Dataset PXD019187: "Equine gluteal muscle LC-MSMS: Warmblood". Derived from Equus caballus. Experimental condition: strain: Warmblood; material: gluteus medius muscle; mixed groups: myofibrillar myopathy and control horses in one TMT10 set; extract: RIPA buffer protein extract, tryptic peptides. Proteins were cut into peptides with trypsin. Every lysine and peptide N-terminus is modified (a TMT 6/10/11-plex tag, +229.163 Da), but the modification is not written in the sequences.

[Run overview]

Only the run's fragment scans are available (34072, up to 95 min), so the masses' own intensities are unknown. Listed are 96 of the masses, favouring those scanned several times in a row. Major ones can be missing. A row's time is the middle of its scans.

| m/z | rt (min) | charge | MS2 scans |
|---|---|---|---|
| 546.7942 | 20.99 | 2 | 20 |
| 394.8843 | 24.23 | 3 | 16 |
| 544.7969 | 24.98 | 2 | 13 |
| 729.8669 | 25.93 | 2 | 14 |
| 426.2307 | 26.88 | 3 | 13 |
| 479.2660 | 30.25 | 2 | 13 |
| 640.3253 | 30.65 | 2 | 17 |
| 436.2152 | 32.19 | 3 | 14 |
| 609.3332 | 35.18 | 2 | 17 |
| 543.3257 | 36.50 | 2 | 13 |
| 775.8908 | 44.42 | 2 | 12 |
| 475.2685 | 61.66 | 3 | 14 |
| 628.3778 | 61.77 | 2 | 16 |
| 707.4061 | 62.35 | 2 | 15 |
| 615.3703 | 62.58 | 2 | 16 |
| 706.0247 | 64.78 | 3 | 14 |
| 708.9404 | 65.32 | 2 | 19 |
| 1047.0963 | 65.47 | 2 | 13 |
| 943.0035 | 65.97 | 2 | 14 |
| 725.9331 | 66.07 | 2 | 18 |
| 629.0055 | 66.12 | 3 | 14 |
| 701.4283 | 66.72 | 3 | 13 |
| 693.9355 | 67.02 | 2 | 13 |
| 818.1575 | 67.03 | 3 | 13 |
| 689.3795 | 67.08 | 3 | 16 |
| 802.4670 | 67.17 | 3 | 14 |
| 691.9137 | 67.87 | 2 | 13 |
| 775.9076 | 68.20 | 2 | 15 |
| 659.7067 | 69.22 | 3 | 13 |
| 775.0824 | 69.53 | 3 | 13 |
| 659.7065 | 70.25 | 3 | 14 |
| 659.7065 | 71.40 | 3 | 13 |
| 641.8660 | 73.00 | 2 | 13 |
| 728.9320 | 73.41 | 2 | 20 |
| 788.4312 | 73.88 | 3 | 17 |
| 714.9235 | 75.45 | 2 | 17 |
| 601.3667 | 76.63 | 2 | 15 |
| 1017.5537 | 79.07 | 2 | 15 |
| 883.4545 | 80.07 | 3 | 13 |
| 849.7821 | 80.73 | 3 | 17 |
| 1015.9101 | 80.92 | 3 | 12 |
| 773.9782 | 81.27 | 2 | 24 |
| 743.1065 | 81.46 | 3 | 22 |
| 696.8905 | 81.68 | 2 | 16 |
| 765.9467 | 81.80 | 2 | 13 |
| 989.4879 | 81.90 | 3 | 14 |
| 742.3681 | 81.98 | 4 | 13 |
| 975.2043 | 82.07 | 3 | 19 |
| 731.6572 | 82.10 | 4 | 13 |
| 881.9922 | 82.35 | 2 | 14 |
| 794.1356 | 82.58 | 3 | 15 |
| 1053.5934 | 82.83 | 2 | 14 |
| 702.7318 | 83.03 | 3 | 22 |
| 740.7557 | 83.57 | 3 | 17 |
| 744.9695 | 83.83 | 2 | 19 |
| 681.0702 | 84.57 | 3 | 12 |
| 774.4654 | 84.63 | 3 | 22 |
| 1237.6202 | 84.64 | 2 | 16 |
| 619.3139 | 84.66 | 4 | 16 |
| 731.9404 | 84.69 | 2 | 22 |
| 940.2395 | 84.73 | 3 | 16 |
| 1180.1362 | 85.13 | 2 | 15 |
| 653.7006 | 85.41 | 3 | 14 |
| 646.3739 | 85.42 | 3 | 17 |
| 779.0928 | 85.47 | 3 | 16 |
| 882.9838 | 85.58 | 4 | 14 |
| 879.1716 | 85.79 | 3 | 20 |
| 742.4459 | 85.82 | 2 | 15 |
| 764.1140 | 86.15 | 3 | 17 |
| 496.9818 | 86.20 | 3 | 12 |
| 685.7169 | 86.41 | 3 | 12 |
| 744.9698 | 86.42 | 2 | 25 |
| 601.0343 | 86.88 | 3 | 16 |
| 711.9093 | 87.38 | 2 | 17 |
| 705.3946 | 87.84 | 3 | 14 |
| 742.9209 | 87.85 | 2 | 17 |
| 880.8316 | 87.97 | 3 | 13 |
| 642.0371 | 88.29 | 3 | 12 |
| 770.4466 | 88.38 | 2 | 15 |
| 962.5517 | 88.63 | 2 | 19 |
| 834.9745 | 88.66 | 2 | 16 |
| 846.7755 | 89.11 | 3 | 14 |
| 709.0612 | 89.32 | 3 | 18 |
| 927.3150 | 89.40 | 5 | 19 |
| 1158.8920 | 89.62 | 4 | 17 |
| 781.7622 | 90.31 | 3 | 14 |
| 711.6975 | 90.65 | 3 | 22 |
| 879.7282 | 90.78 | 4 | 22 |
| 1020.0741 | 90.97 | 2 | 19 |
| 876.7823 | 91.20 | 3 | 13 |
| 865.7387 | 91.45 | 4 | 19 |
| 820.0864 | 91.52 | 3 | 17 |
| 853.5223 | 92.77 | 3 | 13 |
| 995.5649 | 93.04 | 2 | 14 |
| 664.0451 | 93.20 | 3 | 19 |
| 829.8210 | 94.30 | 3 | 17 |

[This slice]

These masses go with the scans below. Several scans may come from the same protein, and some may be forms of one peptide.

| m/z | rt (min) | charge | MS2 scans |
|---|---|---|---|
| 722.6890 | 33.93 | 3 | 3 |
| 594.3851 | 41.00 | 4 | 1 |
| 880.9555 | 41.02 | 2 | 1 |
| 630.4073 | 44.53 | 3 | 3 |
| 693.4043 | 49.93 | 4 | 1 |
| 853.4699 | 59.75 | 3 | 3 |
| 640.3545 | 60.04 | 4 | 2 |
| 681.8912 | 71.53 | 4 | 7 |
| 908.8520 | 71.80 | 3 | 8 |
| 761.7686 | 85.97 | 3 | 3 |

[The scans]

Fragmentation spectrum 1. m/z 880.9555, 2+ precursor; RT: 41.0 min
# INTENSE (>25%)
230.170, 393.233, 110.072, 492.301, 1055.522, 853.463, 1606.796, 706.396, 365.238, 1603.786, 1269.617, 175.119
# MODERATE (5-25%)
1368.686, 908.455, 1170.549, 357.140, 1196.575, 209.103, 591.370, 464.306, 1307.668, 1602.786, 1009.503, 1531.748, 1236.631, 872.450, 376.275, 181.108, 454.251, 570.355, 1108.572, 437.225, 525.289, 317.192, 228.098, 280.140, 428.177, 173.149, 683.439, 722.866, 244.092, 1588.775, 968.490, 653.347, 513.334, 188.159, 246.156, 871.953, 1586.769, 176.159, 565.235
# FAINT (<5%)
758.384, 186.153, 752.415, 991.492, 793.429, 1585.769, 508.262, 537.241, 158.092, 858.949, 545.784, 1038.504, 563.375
Call: YVVDSDTVQAHAAR (prob. 99%)
Fragment annotation: imm(H) (110.072); y_1-17 (158.092); y_1 (175.119); int. AH-28 (181.108); int. AH (209.103); intact tag (230.170); y_2 (246.156); int. AHA (280.140); y_3 (317.192); a_1 (365.238); b_1 (393.233); y_4-17 (437.225); y_4 (454.251); a_2 (464.306); b_2 (492.301); y_5-17 (508.262); y_5 (525.289); a_3 (563.375); b_3 (591.370); y_6 (653.347); b_4 (706.396); b_11(2+) (722.866); y_7 (752.415); b_12(2+) (758.384); b_5 (793.429); y_8 (853.463); precursor-18(2+) (871.953); precursor-17(2+) (872.450); b_6 (908.455); y_9 (968.490); b_7-18 (991.492); b_7 (1009.503); y_10-17 (1038.504); y_10 (1055.522); b_8 (1108.572); y_11 (1170.549); b_9 (1236.631); y_12 (1269.617); b_10 (1307.668); y_13 (1368.686)

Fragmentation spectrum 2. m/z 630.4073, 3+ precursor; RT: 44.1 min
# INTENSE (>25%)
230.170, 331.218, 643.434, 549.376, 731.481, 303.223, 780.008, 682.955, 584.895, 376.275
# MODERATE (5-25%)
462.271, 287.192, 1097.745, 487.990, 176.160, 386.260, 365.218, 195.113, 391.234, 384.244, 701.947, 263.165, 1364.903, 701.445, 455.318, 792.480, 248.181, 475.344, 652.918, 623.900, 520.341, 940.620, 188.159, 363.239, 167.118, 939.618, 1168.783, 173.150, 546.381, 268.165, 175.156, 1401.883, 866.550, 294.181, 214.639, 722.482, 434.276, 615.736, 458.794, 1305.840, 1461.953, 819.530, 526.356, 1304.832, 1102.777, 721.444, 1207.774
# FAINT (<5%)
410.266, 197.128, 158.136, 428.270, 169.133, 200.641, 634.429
Call: TPPPVAPKPAVK (prob. 99%)
Fragment annotation: int. PP-28 (167.118); int. PV-28 (169.133); int. PP (195.113); int. PV (197.128); intact tag (230.170); int. PVA (268.165); int. PPV (294.181); a_1 (303.223); b_1 (331.218); int. PPVA (365.218); y_1 (376.275); int. PPPV (391.234); b_2 (428.270); int. PK (455.318); int. PPPVA (462.271); y_2 (475.344); y_10(3+) (487.990); y_11(3+) (520.341); int. APK (526.356); y_3 (546.381); y_6(2+) (549.376); y_7(2+) (584.895); b_8(2+) (623.900); y_8(2+) (634.429); y_4 (643.434); y_9(2+) (682.955); b_5 (721.444); y_10(2+) (731.481); y_11(2+) (780.008); b_6 (792.480); int. PPVAPK (819.530); y_6 (1097.745); y_7 (1168.783); y_9 (1364.903); y_10 (1461.953)

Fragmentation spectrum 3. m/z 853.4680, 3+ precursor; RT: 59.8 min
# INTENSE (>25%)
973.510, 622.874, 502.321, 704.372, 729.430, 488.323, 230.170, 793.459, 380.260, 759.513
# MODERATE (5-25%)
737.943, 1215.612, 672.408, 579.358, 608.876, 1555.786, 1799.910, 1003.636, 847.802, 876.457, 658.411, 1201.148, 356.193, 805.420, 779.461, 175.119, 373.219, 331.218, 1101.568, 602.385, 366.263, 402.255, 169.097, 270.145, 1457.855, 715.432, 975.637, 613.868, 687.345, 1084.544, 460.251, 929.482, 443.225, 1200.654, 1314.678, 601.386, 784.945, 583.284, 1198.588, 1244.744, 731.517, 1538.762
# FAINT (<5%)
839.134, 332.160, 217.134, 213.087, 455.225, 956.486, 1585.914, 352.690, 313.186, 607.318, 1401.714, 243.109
Call: TAKPFPGSVNQPATPFSPTR (prob. 99%)
Fragment annotation: int. PA (169.097); y_1 (175.119); intact tag (230.170); int. NQ (243.109); int. PAT (270.145); b_1 (331.218); int. PFS (332.160); y_6(2+) (352.690); y_3-17 (356.193); y_3 (373.219); b_3(2+) (380.260); b_2 (402.255); y_4-17 (443.225); int. PGSVN (455.225); y_4 (460.251); b_5(2+) (502.321); b_7(2+) (579.358); int. PGSVNQ (583.284); int. KPF (602.385); y_5 (607.318); b_8-18(2+) (613.868); b_8(2+) (622.874); b_9(2+) (672.408); y_6-17 (687.345); y_6 (704.372); b_10(2+) (729.430); a_3 (731.517); b_3 (759.513); b_11-17(2+) (784.945); b_11(2+) (793.459); y_7 (805.420); precursor-17(3+) (847.802); y_8 (876.457); y_9-17 (956.486); y_9 (973.510); a_5 (975.637); b_5 (1003.636); y_10-17 (1084.544); y_10 (1101.568); y_11-17 (1198.588); y_11 (1215.612); b_8 (1244.744); y_12 (1314.678); y_13 (1401.714); b_10 (1457.855); y_15-17 (1538.762); y_15 (1555.786); b_11 (1585.914); y_17 (1799.910)

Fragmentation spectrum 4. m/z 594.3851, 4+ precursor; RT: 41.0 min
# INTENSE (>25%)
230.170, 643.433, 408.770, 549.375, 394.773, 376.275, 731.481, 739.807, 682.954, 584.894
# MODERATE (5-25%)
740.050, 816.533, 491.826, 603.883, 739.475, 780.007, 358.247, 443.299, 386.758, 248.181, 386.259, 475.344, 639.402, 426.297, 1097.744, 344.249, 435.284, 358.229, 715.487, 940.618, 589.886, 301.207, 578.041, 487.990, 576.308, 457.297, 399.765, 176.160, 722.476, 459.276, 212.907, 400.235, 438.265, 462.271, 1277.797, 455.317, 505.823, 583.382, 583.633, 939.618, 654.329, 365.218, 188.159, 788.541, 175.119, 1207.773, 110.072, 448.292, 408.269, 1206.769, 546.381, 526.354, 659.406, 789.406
Relative to scan 2, this peptide measures about 485.31 Da heavier. Shared peaks include that scan's y_4, y_6, y_6(2+), y_7(2+), y_9(2+), y_10(2+), y_10(3+) and y_11(2+). Moved by the same mass: scan 2's b_1 to 816.533 (b_3 here), b_5 to 1206.769 (b_7 here), b_6 to 1277.797 (b_8 here).
Call: QKTPPPVAPKPAVK (prob. 99%)
Fragment annotation: intact tag (230.170); b_1 (358.229); b_2(2+) (358.247); int. PPVA (365.218); y_1 (376.275); b_3-18(2+) (399.765); b_3(2+) (408.770); b_4-18(2+) (448.292); int. PK (455.317); b_4(2+) (457.297); int. PPPVA (462.271); y_2 (475.344); y_10(3+) (487.990); b_5(2+) (505.823); int. APK (526.354); y_3 (546.381); y_6(2+) (549.375); b_10(3+) (578.041); y_7(2+) (584.894); precursor-18(4+) (589.886); b_7(2+) (603.883); b_8(2+) (639.402); y_4 (643.433); y_9(2+) (682.954); b_2 (715.487); int. PVAPK (722.476); y_10(2+) (731.481); y_11(2+) (780.007); a_3 (788.541); b_3 (816.533); y_6 (1097.744); b_7 (1206.769); b_7 M+1 (1207.773); b_8 (1277.797)

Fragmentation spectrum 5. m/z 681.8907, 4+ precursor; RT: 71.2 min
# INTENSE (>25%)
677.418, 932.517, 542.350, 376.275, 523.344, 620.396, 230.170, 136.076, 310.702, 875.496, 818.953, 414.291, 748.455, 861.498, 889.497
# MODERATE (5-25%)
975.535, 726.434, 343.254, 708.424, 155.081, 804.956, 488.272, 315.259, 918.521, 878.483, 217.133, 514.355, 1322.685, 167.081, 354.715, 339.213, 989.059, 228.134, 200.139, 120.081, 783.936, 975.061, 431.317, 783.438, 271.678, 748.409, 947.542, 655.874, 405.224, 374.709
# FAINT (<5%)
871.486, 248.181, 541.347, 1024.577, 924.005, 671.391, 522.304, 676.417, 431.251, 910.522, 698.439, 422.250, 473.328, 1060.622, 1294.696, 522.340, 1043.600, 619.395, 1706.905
Call: IAQPSYPPARPASALNLAGPFK (prob. 99%)
Fragment annotation: imm(F) (120.081); imm(Y) (136.076); int. GP (155.081); int. LN-28 (200.139); int. LN (228.134); intact tag (230.170); y_3(2+) (310.702); a_1 (315.259); y_4(2+) (339.213); b_1 (343.254); y_1 (376.275); b_2 (414.291); int. PPAR (422.250); a_3 (514.355); y_2 (523.344); b_3 (542.350); y_3 (620.396); b_10(2+) (655.874); y_4 (677.418); a_5 (698.439); b_5-18 (708.424); b_5 (726.434); y_5 (748.455); b_13(2+) (783.438); b_13(2+) M+1 (783.936); b_14(2+) (818.953); y_15-17(2+) (861.498); b_6-18 (871.486); b_15(2+) (875.496); b_6 (889.497); b_16-17(2+) (924.005); b_16(2+) (932.517); b_17(2+) (989.059); b_18(2+) (1024.577)

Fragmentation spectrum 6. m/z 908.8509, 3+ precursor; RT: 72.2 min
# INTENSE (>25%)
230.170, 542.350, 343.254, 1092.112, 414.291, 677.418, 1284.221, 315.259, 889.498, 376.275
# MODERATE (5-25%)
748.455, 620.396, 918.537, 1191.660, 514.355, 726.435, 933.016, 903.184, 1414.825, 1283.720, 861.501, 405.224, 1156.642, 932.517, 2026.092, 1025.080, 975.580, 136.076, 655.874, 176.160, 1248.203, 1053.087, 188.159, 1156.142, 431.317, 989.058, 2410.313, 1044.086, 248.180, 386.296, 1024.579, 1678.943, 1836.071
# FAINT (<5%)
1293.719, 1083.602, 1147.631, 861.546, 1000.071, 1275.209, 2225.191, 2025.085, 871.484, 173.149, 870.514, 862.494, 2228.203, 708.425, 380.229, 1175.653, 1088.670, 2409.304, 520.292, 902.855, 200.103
The same neutral mass as scan 5, at another charge. Shared peaks include that scan's b_10(2+), b_16(2+), b_17(2+), b_18(2+), y_1, y_3, y_4 and y_5.
Call: IAQPSYPPARPASALNLAGPFK (prob. 99%)
Fragment annotation: imm(Y) (136.076); int. AQ (200.103); intact tag (230.170); a_1 (315.259); b_1 (343.254); y_1 (376.275); a_2 (386.296); b_2 (414.291); a_3 (514.355); b_3 (542.350); y_3 (620.396); b_10(2+) (655.874); y_4 (677.418); b_5-18 (708.425); b_5 (726.435); y_5 (748.455); y_15-17(2+) (861.501); y_6 (861.546); b_6-18 (871.484); b_6 (889.498); precursor-18(3+) (902.855); precursor-17(3+) (903.184); y_16(2+) (918.537); b_16(2+) (932.517); b_16(2+) M+1 (933.016); y_7 (975.580); b_17(2+) (989.058); y_17(2+) (1000.071); b_18(2+) (1024.579); b_18(2+) M+1 (1025.080); b_19-18(2+) (1044.086); b_19(2+) (1053.087); b_8 (1083.602); y_8 (1088.670); y_19(2+) (1092.112); y_20-17(2+) (1147.631); y_20(2+) (1156.142); y_20(2+) M+1 (1156.642); y_21(2+) (1191.660); b_10-17 (1293.719); y_12 (1414.825); y_16 (1836.071)

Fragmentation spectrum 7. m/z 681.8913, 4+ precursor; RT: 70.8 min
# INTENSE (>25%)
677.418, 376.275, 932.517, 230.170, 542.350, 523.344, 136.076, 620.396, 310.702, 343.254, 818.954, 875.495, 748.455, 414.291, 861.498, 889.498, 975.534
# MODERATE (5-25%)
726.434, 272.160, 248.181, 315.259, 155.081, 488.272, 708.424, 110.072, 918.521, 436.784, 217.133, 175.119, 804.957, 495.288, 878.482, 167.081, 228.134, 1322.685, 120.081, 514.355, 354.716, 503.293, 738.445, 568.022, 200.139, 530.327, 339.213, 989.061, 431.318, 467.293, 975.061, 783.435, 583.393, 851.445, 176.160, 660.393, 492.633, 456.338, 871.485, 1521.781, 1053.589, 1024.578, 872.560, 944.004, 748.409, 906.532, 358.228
Same precursor as scan 5 and at about the same time. Recurring here: scan 5's b_18(2+), y_1, y_2, y_3, y_3(2+), y_4, y_4(2+) and y_5.
Call: IAQPSYPPARPASALNLAGPFK (prob. 99%)
Fragment annotation: imm(F) (120.081); imm(Y) (136.076); int. GP (155.081); int. LN-28 (200.139); int. LN (228.134); intact tag (230.170); int. SAL (272.160); y_3(2+) (310.702); a_1 (315.259); y_4(2+) (339.213); b_1 (343.254); y_1 (376.275); b_2 (414.291); a_3 (514.355); y_2 (523.344); b_3 (542.350); y_3 (620.396); y_4-17 (660.393); y_4 (677.418); b_5-18 (708.424); b_5 (726.434); y_5 (748.455); b_13(2+) (783.435); b_14(2+) (818.954); y_15-17(2+) (861.498); b_6-18 (871.485); b_15(2+) (875.495); b_6 (889.498); b_16(2+) (932.517); b_17(2+) (989.061); b_18(2+) (1024.578)

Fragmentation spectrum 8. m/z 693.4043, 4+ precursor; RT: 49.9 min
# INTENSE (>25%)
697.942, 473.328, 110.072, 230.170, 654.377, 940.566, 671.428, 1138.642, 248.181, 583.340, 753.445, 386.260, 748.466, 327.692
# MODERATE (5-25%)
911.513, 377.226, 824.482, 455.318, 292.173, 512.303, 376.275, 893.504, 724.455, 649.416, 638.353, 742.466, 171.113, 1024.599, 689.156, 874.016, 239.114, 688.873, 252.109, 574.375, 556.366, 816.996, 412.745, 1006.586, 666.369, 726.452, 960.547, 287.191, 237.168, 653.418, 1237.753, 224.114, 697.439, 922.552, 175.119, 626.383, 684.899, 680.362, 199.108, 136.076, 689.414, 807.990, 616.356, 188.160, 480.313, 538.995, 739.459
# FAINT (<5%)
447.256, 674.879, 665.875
Call: GPQAAVASLNHTPKPTAPTPK (prob. 99%)
Fragment annotation: imm(H) (110.072); int. AV (171.113); int. TP (199.108); int. NH-28 (224.114); intact tag (230.170); y_2(2+) (237.168); int. HT (239.114); int. NH (252.109); b_1 (287.191); y_1 (376.275); y_2-18 (455.318); y_2 (473.328); b_3 (512.303); y_3-18 (556.366); y_3 (574.375); b_4 (583.340); a_5 (626.383); b_11(2+) (638.353); y_8(2+) (649.416); y_4-18 (653.418); b_5 (654.377); y_4 (671.428); b_12-17(2+) (680.362); b_12(2+) (688.873); precursor-17(4+) (689.156); y_9(2+) (697.942); y_5-18 (724.455); y_10-18(2+) (739.459); y_5 (742.466); y_10(2+) (748.466); b_6 (753.445); y_11-18(2+) (807.990); y_11(2+) (816.996); b_7 (824.482); y_12(2+) (874.016); b_8-18 (893.504); b_8 (911.513); y_7-18 (922.552); y_7 (940.566); b_9-18 (1006.586); b_9 (1024.599); b_10 (1138.642)

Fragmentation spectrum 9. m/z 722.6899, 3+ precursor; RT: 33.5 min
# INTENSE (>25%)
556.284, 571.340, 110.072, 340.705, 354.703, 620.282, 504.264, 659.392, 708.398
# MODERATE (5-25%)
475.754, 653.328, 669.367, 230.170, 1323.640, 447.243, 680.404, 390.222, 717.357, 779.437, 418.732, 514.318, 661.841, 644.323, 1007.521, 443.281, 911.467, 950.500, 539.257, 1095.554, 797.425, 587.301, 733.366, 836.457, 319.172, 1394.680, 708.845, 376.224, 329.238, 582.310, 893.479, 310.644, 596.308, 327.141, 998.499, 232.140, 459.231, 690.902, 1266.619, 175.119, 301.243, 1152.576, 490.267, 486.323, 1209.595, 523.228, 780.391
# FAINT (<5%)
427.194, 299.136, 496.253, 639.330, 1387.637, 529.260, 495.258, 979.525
Call: VNAGHAGGGGPSNQLPGM(ox)SGR (prob. 99%)
Fragment annotation: imm(H) (110.072); y_1 (175.119); intact tag (230.170); y_2 (232.140); int. PSN (299.136); a_1 (301.243); y_6(2+) (310.644); y_3 (319.172); b_1 (329.238); b_5(2+) (354.703); b_6(2+) (390.222); b_7(2+) (418.732); int. PSNQ (427.194); b_2 (443.281); b_8(2+) (447.243); y_5-64 (459.231); b_9(2+) (475.754); a_3 (486.323); b_10-18(2+) (495.258); b_10(2+) (504.264); b_3 (514.318); y_5 (523.228); y_6-64 (556.284); b_4 (571.340); b_12-18(2+) (587.301); b_12(2+) (596.308); y_6 (620.282); b_13-18(2+) (644.323); b_13(2+) (653.328); y_7-64 (669.367); a_5 (680.404); b_5 (708.398); b_14-17(2+) (708.845); b_14(2+) (717.357); y_7 (733.366); b_6 (779.437); y_8-64 (797.425); b_7 (836.457); b_8 (893.479); y_9-64 (911.467); b_9 (950.500); a_10 (979.525); y_10-64 (998.499); b_10 (1007.521); y_11-64 (1095.554); y_12-64 (1152.576); y_13-64 (1209.595); y_14-64 (1266.619); y_15-64 (1323.640); y_15 (1387.637); y_16-64 (1394.680)

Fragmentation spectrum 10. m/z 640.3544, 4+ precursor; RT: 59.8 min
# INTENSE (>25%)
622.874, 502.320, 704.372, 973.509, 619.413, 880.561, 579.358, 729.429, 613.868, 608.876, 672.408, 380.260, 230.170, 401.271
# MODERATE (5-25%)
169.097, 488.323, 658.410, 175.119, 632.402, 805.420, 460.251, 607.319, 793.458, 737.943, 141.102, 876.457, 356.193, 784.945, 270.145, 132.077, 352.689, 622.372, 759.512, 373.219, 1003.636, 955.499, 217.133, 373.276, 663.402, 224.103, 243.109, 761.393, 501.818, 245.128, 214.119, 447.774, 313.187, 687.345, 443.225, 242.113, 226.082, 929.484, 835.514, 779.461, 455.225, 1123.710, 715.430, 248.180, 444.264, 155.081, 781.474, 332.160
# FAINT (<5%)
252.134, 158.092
Same neutral mass as scan 3, at another charge and at about the same time. The peaks in common include scan 3's y_3, y_4, y_5, y_6, y_6(2+), y_7, y_8 and y_9.
Call: TAKPFPGSVNQPATPFSPTR (prob. 99%)
Fragment annotation: int. PA-28 (141.102); int. PG (155.081); y_1-17 (158.092); int. PA (169.097); y_1 (175.119); int. VN (214.119); int. PF-28 (217.133); int. PGS-18 (224.103); intact tag (230.170); int. PGS (242.113); int. NQ (243.109); int. PF (245.128); int. PAT-18 (252.134); int. PAT (270.145); int. PFS (332.160); y_6(2+) (352.689); y_3-17 (356.193); y_3 (373.219); b_3(2+) (380.260); y_4-17 (443.225); int. PGSVN (455.225); y_4 (460.251); b_5(2+) (502.320); b_7(2+) (579.358); y_5 (607.319); b_8-18(2+) (613.868); b_8(2+) (622.874); b_9-18(2+) (663.402); b_9(2+) (672.408); y_6-17 (687.345); y_6 (704.372); b_10(2+) (729.429); b_3 (759.512); b_11-17(2+) (784.945); b_11(2+) (793.458); y_7 (805.420); y_8 (876.457); y_9-18 (955.499); y_9 (973.509); b_5 (1003.636)

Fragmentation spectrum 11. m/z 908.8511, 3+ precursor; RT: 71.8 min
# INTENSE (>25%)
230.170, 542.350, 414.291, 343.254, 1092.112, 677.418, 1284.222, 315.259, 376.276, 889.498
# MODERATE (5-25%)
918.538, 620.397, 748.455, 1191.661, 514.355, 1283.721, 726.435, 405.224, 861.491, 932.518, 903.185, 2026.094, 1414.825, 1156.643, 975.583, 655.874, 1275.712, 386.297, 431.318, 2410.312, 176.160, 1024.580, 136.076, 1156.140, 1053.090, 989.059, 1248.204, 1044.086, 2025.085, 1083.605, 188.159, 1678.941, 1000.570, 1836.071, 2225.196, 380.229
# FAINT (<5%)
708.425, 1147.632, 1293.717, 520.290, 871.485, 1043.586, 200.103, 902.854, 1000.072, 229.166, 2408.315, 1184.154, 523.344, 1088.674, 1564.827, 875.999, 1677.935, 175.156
Same precursor as scan 6 and at about the same time. Shared peaks include that scan's y_8, y_12, y_16, y_16(2+), y_17(2+), y_19(2+), y_20(2+) and y_21(2+).
Call: IAQPSYPPARPASALNLAGPFK (prob. 99%)
Fragment annotation: imm(Y) (136.076); int. AQ (200.103); intact tag (230.170); a_1 (315.259); b_1 (343.254); y_1 (376.276); a_2 (386.297); b_2 (414.291); a_3 (514.355); y_2 (523.344); b_3 (542.350); y_3 (620.397); b_10(2+) (655.874); y_4 (677.418); b_5-18 (708.425); b_5 (726.435); y_5 (748.455); y_15-17(2+) (861.491); b_6-18 (871.485); b_6 (889.498); precursor-18(3+) (902.854); precursor-17(3+) (903.185); y_16(2+) (918.538); b_16(2+) (932.518); y_7 (975.583); b_17(2+) (989.059); y_17(2+) (1000.072); y_17(2+) M+1 (1000.570); b_18(2+) (1024.580); y_18(2+) (1043.586); b_19-18(2+) (1044.086); b_19(2+) (1053.090); b_8 (1083.605); y_8 (1088.674); y_19(2+) (1092.112); y_20-17(2+) (1147.632); y_20(2+) (1156.140); y_20(2+) M+1 (1156.643); y_21(2+) (1191.661); b_10-17 (1293.717); y_12 (1414.825); y_16 (1836.071)

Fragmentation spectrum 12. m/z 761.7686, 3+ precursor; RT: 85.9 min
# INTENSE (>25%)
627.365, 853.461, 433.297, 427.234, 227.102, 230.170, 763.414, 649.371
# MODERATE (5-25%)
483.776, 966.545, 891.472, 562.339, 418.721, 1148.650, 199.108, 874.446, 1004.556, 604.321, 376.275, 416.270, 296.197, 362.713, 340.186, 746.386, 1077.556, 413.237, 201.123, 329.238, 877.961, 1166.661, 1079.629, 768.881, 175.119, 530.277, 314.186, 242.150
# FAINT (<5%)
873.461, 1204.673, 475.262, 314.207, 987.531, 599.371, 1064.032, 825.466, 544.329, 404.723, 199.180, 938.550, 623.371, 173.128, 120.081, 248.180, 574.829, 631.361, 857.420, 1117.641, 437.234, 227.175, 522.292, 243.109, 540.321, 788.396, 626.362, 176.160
Call: VSPNPELLSLLQNSEGK (prob. 99%)
Fragment annotation: int. LS-28 (173.128); int. PE-28 (199.108); int. LL-28 (199.180); int. LS (201.123); int. PE (227.102); int. LL (227.175); intact tag (230.170); int. LQ (242.150); int. QN (243.109); int. LLS-18 (296.197); int. LLS (314.207); b_1 (329.238); int. PEL (340.186); y_1 (376.275); b_2 (416.270); y_2 (433.297); y_6-18(2+) (437.234); y_3-18 (544.329); y_3 (562.339); a_4 (599.371); b_4 (627.365); y_4-18 (631.361); y_4 (649.371); y_5-17 (746.386); y_5 (763.414); a_6 (825.466); b_6 (853.461); y_6-18 (873.461); y_6-17 (874.446); y_6 (891.472); a_7 (938.550); b_7 (966.545); y_7-17 (987.531); y_7 (1004.556); b_8 (1079.629); y_8 (1117.641); b_9-18 (1148.650); b_9 (1166.661); y_9 (1204.673)

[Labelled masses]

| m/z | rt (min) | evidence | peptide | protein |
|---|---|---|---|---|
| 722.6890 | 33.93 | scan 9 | VNAGHAGGGGPSNQLPGM(ox)SGR | SYNPO2 |
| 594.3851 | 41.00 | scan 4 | QKTPPPVAPKPAVK | SYNPO2 |
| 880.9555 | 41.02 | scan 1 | YVVDSDTVQAHAAR | SYNPO2 |
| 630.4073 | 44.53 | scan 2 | TPPPVAPKPAVK | SYNPO2 |
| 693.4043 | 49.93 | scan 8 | GPQAAVASLNHTPKPTAPTPK | SYNPO2 |
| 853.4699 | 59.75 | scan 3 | TAKPFPGSVNQPATPFSPTR | SYNPO2 |
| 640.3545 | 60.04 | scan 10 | TAKPFPGSVNQPATPFSPTR | SYNPO2 |
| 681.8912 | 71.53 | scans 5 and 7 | IAQPSYPPARPASALNLAGPFK | SYNPO2 |
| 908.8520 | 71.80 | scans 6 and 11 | IAQPSYPPARPASALNLAGPFK | SYNPO2 |
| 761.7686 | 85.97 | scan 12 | VSPNPELLSLLQNSEGK | SYNPO2 |

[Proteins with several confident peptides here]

- Scans 1, 2, 3, 4, 5, 6, 7, 8, 9, 10, 11 and 12: 8 peptides of Synaptopodin-2 (SYNPO2, F6QCJ5). These scans cover residues 588-607, 704-720, 753-766, 808-871 and 886-899 of its 1264 residues.